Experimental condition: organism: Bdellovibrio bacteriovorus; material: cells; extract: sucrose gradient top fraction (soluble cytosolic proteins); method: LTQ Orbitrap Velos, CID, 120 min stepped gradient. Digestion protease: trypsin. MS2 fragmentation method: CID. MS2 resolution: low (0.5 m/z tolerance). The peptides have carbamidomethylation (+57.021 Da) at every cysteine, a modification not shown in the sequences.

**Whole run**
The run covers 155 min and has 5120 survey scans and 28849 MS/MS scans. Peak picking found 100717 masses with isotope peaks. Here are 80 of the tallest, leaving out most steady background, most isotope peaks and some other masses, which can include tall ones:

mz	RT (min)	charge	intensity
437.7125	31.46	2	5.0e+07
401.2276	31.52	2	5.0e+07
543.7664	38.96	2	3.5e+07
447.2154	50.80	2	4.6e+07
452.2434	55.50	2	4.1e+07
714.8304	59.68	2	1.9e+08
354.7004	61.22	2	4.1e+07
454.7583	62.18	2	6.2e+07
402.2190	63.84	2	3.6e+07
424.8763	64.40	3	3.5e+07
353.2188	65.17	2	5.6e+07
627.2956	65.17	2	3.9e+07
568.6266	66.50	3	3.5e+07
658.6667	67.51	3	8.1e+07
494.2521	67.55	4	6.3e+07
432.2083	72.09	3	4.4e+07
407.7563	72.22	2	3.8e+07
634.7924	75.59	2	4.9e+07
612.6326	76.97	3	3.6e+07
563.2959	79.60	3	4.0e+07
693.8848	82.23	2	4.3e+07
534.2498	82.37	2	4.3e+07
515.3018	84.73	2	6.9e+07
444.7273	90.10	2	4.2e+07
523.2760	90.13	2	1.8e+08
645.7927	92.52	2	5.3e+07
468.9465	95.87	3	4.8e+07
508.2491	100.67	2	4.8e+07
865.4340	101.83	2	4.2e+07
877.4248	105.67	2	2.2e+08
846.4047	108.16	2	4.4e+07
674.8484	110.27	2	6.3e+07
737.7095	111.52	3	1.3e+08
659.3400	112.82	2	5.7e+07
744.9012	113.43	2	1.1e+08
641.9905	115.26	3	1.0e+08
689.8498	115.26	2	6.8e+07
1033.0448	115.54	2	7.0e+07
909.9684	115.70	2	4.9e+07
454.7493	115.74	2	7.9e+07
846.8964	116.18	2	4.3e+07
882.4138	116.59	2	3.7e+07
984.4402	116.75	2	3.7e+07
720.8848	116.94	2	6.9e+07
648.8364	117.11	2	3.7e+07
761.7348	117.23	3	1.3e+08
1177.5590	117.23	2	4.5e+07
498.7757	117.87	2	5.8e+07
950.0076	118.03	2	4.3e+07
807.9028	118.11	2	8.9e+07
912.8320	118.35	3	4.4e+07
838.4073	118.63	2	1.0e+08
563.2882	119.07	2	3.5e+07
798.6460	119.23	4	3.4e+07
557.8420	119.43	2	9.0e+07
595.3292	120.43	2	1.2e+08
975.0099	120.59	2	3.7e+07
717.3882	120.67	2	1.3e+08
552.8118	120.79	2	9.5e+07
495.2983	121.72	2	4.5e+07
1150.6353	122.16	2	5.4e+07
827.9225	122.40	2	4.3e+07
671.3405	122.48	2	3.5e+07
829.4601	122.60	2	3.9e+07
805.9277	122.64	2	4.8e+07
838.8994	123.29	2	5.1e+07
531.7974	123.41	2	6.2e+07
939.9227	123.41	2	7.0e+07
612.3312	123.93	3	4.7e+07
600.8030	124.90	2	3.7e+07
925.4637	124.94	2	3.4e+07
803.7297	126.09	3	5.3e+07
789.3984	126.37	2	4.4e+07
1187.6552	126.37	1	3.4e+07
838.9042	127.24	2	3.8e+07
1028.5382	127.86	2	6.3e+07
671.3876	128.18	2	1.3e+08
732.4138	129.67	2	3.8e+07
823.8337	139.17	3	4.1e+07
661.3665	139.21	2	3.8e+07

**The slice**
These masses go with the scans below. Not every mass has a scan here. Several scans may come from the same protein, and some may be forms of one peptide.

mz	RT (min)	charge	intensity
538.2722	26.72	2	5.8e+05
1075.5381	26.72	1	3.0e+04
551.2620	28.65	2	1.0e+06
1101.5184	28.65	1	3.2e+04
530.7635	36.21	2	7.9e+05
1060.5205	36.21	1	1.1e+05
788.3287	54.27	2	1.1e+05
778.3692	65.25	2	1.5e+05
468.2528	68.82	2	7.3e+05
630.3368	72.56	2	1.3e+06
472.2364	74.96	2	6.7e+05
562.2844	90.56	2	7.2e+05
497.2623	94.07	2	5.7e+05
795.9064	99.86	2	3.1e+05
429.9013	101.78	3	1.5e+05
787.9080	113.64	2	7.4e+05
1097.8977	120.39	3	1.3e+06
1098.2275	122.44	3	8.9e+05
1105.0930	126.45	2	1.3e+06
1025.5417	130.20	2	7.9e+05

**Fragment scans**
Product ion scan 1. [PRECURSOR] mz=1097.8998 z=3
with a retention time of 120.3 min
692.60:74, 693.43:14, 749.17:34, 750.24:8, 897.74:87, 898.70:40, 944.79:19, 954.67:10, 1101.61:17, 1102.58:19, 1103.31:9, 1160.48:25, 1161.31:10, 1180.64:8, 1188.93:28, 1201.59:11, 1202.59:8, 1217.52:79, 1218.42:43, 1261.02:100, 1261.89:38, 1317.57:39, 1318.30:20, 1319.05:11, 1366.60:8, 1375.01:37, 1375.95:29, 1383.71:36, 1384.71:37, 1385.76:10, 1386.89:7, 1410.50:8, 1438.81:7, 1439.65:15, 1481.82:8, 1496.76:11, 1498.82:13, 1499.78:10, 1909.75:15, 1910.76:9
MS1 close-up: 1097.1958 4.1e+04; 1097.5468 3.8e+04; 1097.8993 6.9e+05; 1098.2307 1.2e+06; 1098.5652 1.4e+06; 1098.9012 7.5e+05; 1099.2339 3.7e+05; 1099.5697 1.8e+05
Assignments: y13 (1101.61); y16 (1383.71); y16++ (692.60); y17 (1496.76); y17++ (749.17); y20++ (897.74); y24++ (1102.58); y25++ (1160.48); y26++ (1188.93); y27++ (1217.52); y28++ (1261.02); y29++ (1317.57); y30++ (1375.01); y31++ (1410.50); y32++ (1438.81); b13 (1201.59); b16 (1498.82); b16-NH3 (1481.82); b13 isotope (1202.59); y16 isotope (1384.71); b16 isotope (1499.78)
Candidates:
  LSTNGADLSGGDLPSLPSILPGKPGSGGAGEAVDGK - 90%
Protein: Uncharacterized protein (Bd0527, Q6MQE4)

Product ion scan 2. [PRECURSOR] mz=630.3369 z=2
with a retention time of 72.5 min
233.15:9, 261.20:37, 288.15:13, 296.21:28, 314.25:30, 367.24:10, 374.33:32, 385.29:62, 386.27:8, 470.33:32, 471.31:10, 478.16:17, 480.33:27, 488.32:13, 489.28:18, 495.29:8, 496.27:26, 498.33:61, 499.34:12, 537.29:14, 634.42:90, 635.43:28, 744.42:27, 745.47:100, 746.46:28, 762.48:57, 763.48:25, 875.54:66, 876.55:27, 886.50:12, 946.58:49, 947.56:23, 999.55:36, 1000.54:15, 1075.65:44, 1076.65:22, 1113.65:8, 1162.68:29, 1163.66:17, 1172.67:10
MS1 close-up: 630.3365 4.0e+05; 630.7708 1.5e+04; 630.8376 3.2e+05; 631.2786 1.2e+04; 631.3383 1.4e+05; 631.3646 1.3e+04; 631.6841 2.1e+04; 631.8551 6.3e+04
Assignments: y2 (261.20); y3 (374.33); y4 (537.29); y5 (634.42); y6 (762.48); y7 (875.54); y8 (946.58); y9 (1075.65); y10 (1162.68); b3 (314.25); b4 (385.29); b5 (498.33); b8 (886.50); b9 (999.55); b10 (1113.65); y6-H2O (744.42); y6-NH3 (745.47); b3-H2O (296.21); b4-H2O (367.24); b5-H2O (480.33); b4 isotope (386.27); b5 isotope (499.34); y5 isotope (635.43); y6-NH3 isotope (746.46); y6 isotope (763.48); y7 isotope (876.55); y8 isotope (947.56); b9 isotope (1000.54); y9 isotope (1076.65); y10 isotope (1163.66)
Candidates:
  PSEALQPYLNK - 50%
  PSEALQPYINK - 50%
Protein: Putative flavoprotein (Bd1997, Q6MLL1)

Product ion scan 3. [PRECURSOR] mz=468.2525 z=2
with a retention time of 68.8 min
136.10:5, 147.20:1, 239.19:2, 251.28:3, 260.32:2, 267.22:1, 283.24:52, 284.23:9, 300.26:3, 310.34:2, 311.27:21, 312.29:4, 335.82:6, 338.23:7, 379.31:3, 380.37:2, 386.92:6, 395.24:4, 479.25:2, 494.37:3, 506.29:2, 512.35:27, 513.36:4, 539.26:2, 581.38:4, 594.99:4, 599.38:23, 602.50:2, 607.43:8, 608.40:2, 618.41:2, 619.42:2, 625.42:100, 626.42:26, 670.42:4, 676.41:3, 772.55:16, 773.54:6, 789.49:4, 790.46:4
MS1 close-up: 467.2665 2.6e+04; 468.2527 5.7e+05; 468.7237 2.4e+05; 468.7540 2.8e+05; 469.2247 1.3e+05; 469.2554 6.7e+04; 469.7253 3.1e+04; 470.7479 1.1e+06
Assignments: y1 (147.20); y2 (260.32); y4 (512.35); y5 (625.42); y6 (772.55); y6++ (386.92); b2 (311.27); b4 (539.26); b5 (676.41); b6 (789.49); y3-H2O (379.31); y4-H2O (494.37); y5-H2O (607.43); a2 (283.24); y4 isotope (513.36); y5 isotope (626.42); y6 isotope (773.54)
Candidates:
  YFIDHLK - 99%
Protein: Putative flavoprotein (Bd1997, Q6MLL1)

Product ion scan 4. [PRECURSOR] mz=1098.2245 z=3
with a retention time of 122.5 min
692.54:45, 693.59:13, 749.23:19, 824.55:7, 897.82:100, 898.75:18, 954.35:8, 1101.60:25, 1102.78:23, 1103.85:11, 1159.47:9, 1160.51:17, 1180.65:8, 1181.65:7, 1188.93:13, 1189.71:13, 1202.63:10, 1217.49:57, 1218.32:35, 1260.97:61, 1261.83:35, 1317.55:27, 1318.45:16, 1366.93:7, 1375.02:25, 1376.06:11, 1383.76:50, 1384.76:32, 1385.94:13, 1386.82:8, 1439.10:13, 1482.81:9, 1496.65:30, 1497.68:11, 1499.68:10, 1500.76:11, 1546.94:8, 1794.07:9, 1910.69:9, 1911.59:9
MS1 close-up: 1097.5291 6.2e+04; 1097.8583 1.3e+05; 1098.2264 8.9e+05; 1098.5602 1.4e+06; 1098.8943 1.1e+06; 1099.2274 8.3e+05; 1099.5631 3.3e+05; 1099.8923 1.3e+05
Assignments: nothing assigned
Candidates: no reliable match

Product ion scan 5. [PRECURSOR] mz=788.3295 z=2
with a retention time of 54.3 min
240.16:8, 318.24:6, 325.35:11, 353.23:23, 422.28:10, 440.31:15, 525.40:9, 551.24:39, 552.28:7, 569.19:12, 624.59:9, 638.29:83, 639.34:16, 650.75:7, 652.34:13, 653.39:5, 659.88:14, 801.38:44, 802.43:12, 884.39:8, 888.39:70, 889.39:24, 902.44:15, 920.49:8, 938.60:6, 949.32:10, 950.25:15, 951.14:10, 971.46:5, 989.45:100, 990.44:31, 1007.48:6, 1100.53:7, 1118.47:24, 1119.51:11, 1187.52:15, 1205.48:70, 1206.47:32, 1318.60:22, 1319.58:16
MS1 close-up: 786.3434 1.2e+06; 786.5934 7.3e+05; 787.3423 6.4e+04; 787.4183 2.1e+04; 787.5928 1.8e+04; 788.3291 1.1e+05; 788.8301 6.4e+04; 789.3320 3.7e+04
Assignments: y4 (551.24); y5 (638.29); y6 (801.38); y7 (888.39); y8 (989.45); y9 (1118.47); y10 (1205.48); y11 (1318.60); y11++ (659.88); b8 (938.60); y8-H2O (971.46); y9-H2O (1100.53); y10-H2O (1187.52); b2-H2O (240.16); b3-H2O (353.23); b4-H2O (440.31); b5-H2O (569.19); b8-H2O (920.49); b9-H2O (1007.48); y4 isotope (552.28); y5 isotope (639.34); y6 isotope (802.43); y7 isotope (889.39); y8 isotope (990.44); y9 isotope (1119.51); y10 isotope (1206.47); y11 isotope (1319.58)
Candidates:
  EQISETSYSCDEK - 99%
Protein: Uncharacterized protein (Bd0527, Q6MQE4)

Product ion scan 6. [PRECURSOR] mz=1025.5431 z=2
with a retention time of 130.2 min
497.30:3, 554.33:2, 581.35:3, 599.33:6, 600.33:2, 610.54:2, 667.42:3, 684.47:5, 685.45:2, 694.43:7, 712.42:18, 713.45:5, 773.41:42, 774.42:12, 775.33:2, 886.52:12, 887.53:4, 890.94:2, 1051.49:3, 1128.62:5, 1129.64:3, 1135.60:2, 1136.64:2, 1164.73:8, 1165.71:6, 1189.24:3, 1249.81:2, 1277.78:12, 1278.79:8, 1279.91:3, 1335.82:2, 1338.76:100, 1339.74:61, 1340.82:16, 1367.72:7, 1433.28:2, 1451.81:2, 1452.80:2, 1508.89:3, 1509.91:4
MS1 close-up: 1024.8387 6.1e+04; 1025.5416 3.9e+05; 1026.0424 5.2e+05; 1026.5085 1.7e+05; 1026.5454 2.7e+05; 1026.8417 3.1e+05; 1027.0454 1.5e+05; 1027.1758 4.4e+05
Assignments: y7 (773.41); y8 (886.52); y10 (1128.62); y12 (1338.76); y13 (1451.81); y14 (1508.89); b6 (599.33); b7 (712.42); b10 (1051.49); b11 (1164.73); b12 (1277.78); b6-H2O (581.35); b7-H2O (694.43); a7 (684.47); a12 (1249.81); b6 isotope (600.33); b7 isotope (713.45); y7 isotope (774.42); y8 isotope (887.53); y10 isotope (1129.64); b11 isotope (1165.71); b12 isotope (1278.79); y12 isotope (1339.74); y13 isotope (1452.80)
Candidates:
  IGEELGIPIEIIPGEDEAR - 90%
Protein: Ppx/GppA phosphatase N-terminal domain-containing protein (Bd0061, Q6MRL6)

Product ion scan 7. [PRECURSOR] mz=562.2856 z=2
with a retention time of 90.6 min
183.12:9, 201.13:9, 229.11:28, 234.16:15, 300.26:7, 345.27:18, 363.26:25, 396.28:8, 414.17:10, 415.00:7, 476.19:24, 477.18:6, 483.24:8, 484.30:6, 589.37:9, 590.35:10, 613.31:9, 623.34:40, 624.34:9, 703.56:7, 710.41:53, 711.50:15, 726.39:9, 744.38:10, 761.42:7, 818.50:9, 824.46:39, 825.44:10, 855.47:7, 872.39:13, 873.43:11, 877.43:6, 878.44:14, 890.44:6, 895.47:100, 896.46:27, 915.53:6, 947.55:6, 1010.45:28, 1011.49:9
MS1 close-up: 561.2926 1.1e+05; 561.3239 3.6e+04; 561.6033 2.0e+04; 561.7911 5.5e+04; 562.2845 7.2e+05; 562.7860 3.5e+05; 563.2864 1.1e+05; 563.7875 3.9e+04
Assignments: y2 (234.16); y3 (363.26); y4 (476.19); y5 (623.34); y6 (710.41); y7 (824.46); y8 (895.47); y9 (1010.45); b2 (229.11); b3 (300.26); b4 (414.17); b7 (761.42); b8 (890.44); y3-H2O (345.27); y8-H2O (877.43); y8-NH3 (878.44); b4-H2O (396.28); b5-H2O (483.24); b7-NH3 (744.38); b8-H2O (872.39); a2 (201.13); y4 isotope (477.18); y5 isotope (624.34); y6 isotope (711.50); y7 isotope (825.44); y8 isotope (896.46); y9 isotope (1011.49)
Candidates:
  LDANSFIESK - 99%
Protein: Putative flavoprotein (Bd1997, Q6MLL1)

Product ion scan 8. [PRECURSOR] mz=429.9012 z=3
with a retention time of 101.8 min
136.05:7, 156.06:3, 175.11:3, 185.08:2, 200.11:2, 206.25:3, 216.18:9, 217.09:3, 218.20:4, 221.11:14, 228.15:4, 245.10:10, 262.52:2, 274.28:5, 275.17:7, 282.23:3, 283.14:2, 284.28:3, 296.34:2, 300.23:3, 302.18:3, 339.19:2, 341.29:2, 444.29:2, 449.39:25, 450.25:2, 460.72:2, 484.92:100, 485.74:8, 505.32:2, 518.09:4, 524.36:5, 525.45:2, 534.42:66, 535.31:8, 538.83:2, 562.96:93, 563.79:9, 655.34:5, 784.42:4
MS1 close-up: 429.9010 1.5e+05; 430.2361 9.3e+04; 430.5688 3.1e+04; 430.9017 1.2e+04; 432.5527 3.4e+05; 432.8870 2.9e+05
Assignments: y1 (175.11); y2 (274.28); y3++ (206.25); y4 (524.36); y5 (655.34); y6 (784.42); y7++ (449.39); y8++ (484.92); y9++ (534.42); y10++ (562.96); b2 (221.11); b3-H2O (302.18); y4 isotope (525.45)
Candidates:
  YGVALEMLHVR - 99%
Protein: Ppx/GppA phosphatase N-terminal domain-containing protein (Bd0061, Q6MRL6)

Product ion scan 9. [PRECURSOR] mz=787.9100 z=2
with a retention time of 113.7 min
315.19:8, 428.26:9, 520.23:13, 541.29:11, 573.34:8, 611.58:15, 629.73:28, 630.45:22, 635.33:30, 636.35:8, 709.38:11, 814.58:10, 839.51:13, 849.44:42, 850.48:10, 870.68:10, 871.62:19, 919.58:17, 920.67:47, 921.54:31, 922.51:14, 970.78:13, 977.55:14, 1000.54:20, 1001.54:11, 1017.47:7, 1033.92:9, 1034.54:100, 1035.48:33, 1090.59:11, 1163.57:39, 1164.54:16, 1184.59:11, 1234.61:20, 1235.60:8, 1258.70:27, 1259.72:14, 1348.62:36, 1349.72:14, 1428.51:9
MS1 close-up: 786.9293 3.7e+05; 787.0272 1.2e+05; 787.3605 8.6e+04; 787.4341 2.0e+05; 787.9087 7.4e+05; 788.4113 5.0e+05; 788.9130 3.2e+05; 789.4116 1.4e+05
Assignments: y4 (520.23); y5 (635.33); y7 (849.44); y8 (977.55); y9 (1034.54); y10 (1163.57); y11 (1234.61); y12 (1348.62); b5 (541.29); b8 (839.51); b11 (1184.59); y9-NH3 (1017.47); y10-H2O++ (573.34); b7-NH3 (709.38); y5 isotope (636.35); y7 isotope (850.48); y9 isotope (1035.48); y10 isotope (1164.54); y11 isotope (1235.60); y12 isotope (1349.72)
Candidates:
  IINAEGQLTDELMK - 99%
Protein: Putative flavoprotein (Bd1997, Q6MLL1)

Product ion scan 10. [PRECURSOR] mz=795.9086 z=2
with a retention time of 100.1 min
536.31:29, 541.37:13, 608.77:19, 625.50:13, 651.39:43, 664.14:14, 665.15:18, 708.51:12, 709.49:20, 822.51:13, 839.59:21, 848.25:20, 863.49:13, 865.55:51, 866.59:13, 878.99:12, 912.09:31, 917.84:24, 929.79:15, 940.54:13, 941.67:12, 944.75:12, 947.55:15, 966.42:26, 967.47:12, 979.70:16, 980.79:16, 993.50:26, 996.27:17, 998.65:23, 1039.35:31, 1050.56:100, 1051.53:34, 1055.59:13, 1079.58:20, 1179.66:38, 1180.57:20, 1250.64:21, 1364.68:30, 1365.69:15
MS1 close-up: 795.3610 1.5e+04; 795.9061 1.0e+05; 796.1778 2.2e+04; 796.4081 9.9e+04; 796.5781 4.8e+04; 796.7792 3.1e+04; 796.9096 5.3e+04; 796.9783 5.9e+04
Relative to scan 9, the neutral mass is about 16.00 Da heavier. Shared peaks include that scan's b5 and b8. Moved by the same mass: that scan's y4 to 536.31, y5 to 651.39, y7 to 865.55, y8 to 993.50, y9 to 1050.56.
Assignments: y4 (536.31); y5 (651.39); y7 (865.55); y8 (993.50); y9 (1050.56); y10 (1179.66); y11 (1250.64); y12 (1364.68); b5 (541.37); b8 (839.59); b9 (940.54); b10 (1055.59); b7-NH3 (709.49); b8-NH3 (822.51); y7 isotope (866.59); y9 isotope (1051.53); y10 isotope (1180.57); y12 isotope (1365.69)
Candidates:
  IINAEGQLTDELM(ox)K - 99%
Protein: Putative flavoprotein (Bd1997, Q6MLL1)

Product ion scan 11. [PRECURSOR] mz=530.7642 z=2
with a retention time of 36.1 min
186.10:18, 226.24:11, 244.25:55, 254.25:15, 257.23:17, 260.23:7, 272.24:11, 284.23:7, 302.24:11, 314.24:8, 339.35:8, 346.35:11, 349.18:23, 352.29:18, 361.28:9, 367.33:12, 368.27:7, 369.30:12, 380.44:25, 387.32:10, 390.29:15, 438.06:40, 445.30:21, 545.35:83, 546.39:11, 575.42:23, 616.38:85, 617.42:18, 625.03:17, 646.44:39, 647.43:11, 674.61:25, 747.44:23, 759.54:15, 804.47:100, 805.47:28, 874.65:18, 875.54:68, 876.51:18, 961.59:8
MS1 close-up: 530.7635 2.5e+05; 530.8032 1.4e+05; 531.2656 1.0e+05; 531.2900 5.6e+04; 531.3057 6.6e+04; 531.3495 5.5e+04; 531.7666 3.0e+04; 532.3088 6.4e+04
Assignments: y4 (346.35); y7 (545.35); y8 (616.38); y9 (747.44); y10 (804.47); y11 (875.54); y11++ (438.06); b2 (186.10); b3 (257.23); b4 (314.24); b5 (445.30); y3-NH3 (272.24); y7 isotope (546.39); y8 isotope (617.42); y10 isotope (805.47); y11 isotope (876.51)
Candidates:
  NAAGMAGAAGAAK - 99%
Protein: Uncharacterized protein (Bd0527, Q6MQE4)

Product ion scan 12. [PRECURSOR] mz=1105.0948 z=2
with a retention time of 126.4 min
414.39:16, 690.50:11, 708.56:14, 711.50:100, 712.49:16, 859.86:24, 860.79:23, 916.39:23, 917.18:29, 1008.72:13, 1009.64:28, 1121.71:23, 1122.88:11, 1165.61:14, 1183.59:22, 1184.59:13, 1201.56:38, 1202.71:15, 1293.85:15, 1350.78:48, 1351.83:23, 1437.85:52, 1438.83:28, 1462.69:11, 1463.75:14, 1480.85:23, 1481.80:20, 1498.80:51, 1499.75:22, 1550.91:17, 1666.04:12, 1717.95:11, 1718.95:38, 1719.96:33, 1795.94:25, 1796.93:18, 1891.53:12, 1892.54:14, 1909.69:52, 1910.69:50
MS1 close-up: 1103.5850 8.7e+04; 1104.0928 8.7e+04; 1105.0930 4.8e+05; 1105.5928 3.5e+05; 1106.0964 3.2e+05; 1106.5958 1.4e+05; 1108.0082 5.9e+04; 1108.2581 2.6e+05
Relative to scan 1, the neutral mass is about 1082.50 Da lighter. Shared peaks include scan 1's b13 and b16. Shifted by that mass: scan 1's y17 to 414.39 (y4 here).
Assignments: y4 (414.39); y7 (711.50); y10 (1008.72); y11 (1121.71); y13 (1293.85); y14 (1350.78); y15 (1437.85); y16 (1550.91); y17 (1666.04); b10 (916.39); b13 (1201.56); b16 (1498.80); b19 (1795.94); y18-H2O (1718.95); b13-H2O (1183.59); b16-H2O (1480.85); y7 isotope (712.49); y11 isotope (1122.88); b13 isotope (1202.71); y14 isotope (1351.83); y15 isotope (1438.83); b16-H2O isotope (1481.80); b16 isotope (1499.75); y18-H2O isotope (1719.96); b19 isotope (1796.93)
Candidates:
  LSTNGADLSGGDLPSLPSILPGK - 90%
Protein: Uncharacterized protein (Bd0527, Q6MQE4)

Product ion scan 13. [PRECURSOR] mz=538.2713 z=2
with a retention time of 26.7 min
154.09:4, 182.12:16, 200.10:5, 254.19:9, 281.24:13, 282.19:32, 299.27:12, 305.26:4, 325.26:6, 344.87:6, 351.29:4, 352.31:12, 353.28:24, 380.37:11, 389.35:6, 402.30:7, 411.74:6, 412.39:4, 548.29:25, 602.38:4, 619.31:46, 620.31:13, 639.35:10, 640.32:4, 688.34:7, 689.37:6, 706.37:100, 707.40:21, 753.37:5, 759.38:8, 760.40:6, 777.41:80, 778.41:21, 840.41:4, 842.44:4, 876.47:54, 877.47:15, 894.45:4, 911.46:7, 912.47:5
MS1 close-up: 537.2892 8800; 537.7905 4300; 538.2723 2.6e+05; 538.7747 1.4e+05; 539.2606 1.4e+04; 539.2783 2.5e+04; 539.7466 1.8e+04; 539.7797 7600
Assignments: y3 (305.26); y5 (548.29); y6 (619.31); y7 (706.37); y8 (777.41); y8++ (389.35); y9 (876.47); b2 (200.10); b3 (299.27); y4-NH3 (402.30); y6-NH3 (602.38); y7-H2O (688.34); y8-H2O (759.38); y8-H2O++ (380.37); b2-H2O (182.12); b3-H2O (281.24); b3-NH3 (282.19); b4-H2O (352.31); b4-NH3 (353.28); b7-H2O (639.35); b8-H2O (753.37); b9-H2O (840.41); b10-H2O (911.46); y6 isotope (620.31); y7 isotope (707.40); y8 isotope (778.41); y9 isotope (877.47)
Candidates:
  QAVASAENSAK - 99%
Protein: Uncharacterized protein (Bd0527, Q6MQE4)

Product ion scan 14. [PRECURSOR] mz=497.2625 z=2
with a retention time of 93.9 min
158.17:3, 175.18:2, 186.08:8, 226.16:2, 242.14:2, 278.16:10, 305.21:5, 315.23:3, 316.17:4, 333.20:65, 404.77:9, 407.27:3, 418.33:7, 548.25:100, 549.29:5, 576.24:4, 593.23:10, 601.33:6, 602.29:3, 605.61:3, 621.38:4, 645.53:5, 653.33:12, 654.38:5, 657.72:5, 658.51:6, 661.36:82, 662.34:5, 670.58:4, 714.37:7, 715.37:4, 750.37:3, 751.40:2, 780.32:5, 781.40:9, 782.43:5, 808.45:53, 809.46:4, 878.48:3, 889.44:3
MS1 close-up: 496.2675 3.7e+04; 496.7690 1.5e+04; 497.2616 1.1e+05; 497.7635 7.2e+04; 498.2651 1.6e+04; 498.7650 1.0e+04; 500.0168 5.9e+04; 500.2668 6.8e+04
Assignments: y1 (175.18); y4 (548.25); y5 (661.36); y6 (808.45); y6++ (404.77); b2 (186.08); b3 (333.20); b5 (593.23); b3-H2O (315.23); b3-NH3 (316.17); b5-NH3 (576.24); a3 (305.21); y4 isotope (549.29); y6 isotope (809.46)
Candidates:
  NAFIFPER - 99%
Protein: Putative flavoprotein (Bd1997, Q6MLL1)

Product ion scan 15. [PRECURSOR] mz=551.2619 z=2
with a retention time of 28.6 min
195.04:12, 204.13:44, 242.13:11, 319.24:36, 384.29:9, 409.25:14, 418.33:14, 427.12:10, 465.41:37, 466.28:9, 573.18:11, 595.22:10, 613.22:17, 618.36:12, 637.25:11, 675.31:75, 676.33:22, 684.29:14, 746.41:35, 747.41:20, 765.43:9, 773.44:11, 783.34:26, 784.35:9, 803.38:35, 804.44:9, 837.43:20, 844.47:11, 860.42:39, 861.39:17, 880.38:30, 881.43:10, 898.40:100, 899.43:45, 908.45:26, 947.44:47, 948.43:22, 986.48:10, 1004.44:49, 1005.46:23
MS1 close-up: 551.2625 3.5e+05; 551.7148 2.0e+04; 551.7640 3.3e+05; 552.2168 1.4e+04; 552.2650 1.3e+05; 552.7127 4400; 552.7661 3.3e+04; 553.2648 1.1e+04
Assignments: y2 (204.13); y3 (319.24); y4 (418.33); y6 (618.36); y7 (675.31); y8 (746.41); y9 (803.38); y10 (860.42); y11 (947.44); y12 (1004.44); b3 (242.13); b6 (427.12); b8 (613.22); b9 (684.29); b10 (783.34); b11 (898.40); y12-H2O (986.48); b6-H2O (409.25); b8-H2O (595.22); b10-H2O (765.43); b11-H2O (880.38); y7 isotope (676.33); y8 isotope (747.41); b10 isotope (784.35); y9 isotope (804.44); y10 isotope (861.39); b11-H2O isotope (881.43); b11 isotope (899.43); y11 isotope (948.43); y12 isotope (1005.46)
Candidates:
  PGSGGAGEAVDGK - 99%
Protein: Uncharacterized protein (Bd0527, Q6MQE4)

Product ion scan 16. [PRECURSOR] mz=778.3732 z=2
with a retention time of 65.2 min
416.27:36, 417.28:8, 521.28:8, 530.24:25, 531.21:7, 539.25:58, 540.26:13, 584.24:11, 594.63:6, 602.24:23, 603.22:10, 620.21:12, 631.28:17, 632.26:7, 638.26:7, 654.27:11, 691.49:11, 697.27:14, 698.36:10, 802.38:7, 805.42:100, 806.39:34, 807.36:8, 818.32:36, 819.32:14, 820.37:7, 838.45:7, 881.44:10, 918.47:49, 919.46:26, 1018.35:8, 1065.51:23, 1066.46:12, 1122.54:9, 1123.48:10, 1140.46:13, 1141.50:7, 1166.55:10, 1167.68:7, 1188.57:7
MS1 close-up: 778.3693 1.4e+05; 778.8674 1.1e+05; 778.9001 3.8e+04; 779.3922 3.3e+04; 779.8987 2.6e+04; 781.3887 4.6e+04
Assignments: y4 (416.27); y5 (530.24); y6 (631.28); y8 (805.42); y9 (918.47); y10 (1065.51); y11 (1166.55); y11++ (584.24); y14++ (691.49); b7 (638.26); b9 (838.45); b12 (1140.46); b7-H2O (620.21); b12-H2O (1122.54); b12-NH3 (1123.48); y4 isotope (417.28); y5 isotope (531.21); y6 isotope (632.26); y8 isotope (806.39); y9 isotope (919.46); y10 isotope (1066.46); b12 isotope (1141.50); y11 isotope (1167.68)
Candidates:
  SSAGSTFISSTNPGSR - 99%
Protein: a variant or close relative of Uncharacterized protein (Bd0527, Q6MQE4)

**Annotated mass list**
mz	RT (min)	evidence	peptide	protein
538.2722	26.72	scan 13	QAVASAENSAK	Uncharacterized protein (Q6MQE4)
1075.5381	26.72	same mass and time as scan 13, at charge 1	QAVASAENSAK	Uncharacterized protein (Q6MQE4)
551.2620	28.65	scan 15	PGSGGAGEAVDGK	Uncharacterized protein (Q6MQE4)
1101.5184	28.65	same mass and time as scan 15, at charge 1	PGSGGAGEAVDGK	Uncharacterized protein (Q6MQE4)
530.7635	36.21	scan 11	NAAGMAGAAGAAK	Uncharacterized protein (Q6MQE4)
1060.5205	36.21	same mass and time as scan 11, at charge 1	NAAGMAGAAGAAK	Uncharacterized protein (Q6MQE4)
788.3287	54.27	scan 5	EQISETSYSCDEK	Uncharacterized protein (Q6MQE4)
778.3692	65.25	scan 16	SSAGSTFISSTNPGSR	a variant or close relative of Uncharacterized protein (Q6MQE4)
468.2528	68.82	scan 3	YFIDHLK	Putative flavoprotein (Q6MLL1)
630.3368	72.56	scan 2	PSEALQPYLNK (I or L uncertain)	Putative flavoprotein (Q6MLL1)
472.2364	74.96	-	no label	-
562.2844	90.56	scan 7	LDANSFIESK	Putative flavoprotein (Q6MLL1)
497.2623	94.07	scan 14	NAFIFPER	Putative flavoprotein (Q6MLL1)
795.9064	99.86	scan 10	IINAEGQLTDELM(ox)K	Putative flavoprotein (Q6MLL1)
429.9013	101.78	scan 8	YGVALEMLHVR	Ppx/GppA phosphatase N-terminal domain-containing protein (Q6MRL6)
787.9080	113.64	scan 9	IINAEGQLTDELMK	Putative flavoprotein (Q6MLL1)
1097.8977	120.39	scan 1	LSTNGADLSGGDLPSLPSILPGKPGSGGAGEAVDGK	Uncharacterized protein (Q6MQE4)
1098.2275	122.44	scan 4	no label	-
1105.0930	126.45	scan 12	LSTNGADLSGGDLPSLPSILPGK	Uncharacterized protein (Q6MQE4)
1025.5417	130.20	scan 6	IGEELGIPIEIIPGEDEAR	Ppx/GppA phosphatase N-terminal domain-containing protein (Q6MRL6)

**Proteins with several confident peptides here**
- Scans 1, 5, 11, 12, 13, 15 and 16: 7 peptides of Uncharacterized protein (Bd0527, Q6MQE4) or of its close relatives.
- Scans 2, 3, 7, 9, 10 and 14: 5 peptides of Putative flavoprotein (Bd1997, Q6MLL1). These scans cover residues 54-64, 88-94, 130-137, 146-159 and 181-190 of its 193 residues.
- Scans 6 and 8: 2 peptides of Ppx/GppA phosphatase N-terminal domain-containing protein (Bd0061, Q6MRL6). These scans cover residues 96-114 and 294-304 of its 304 residues.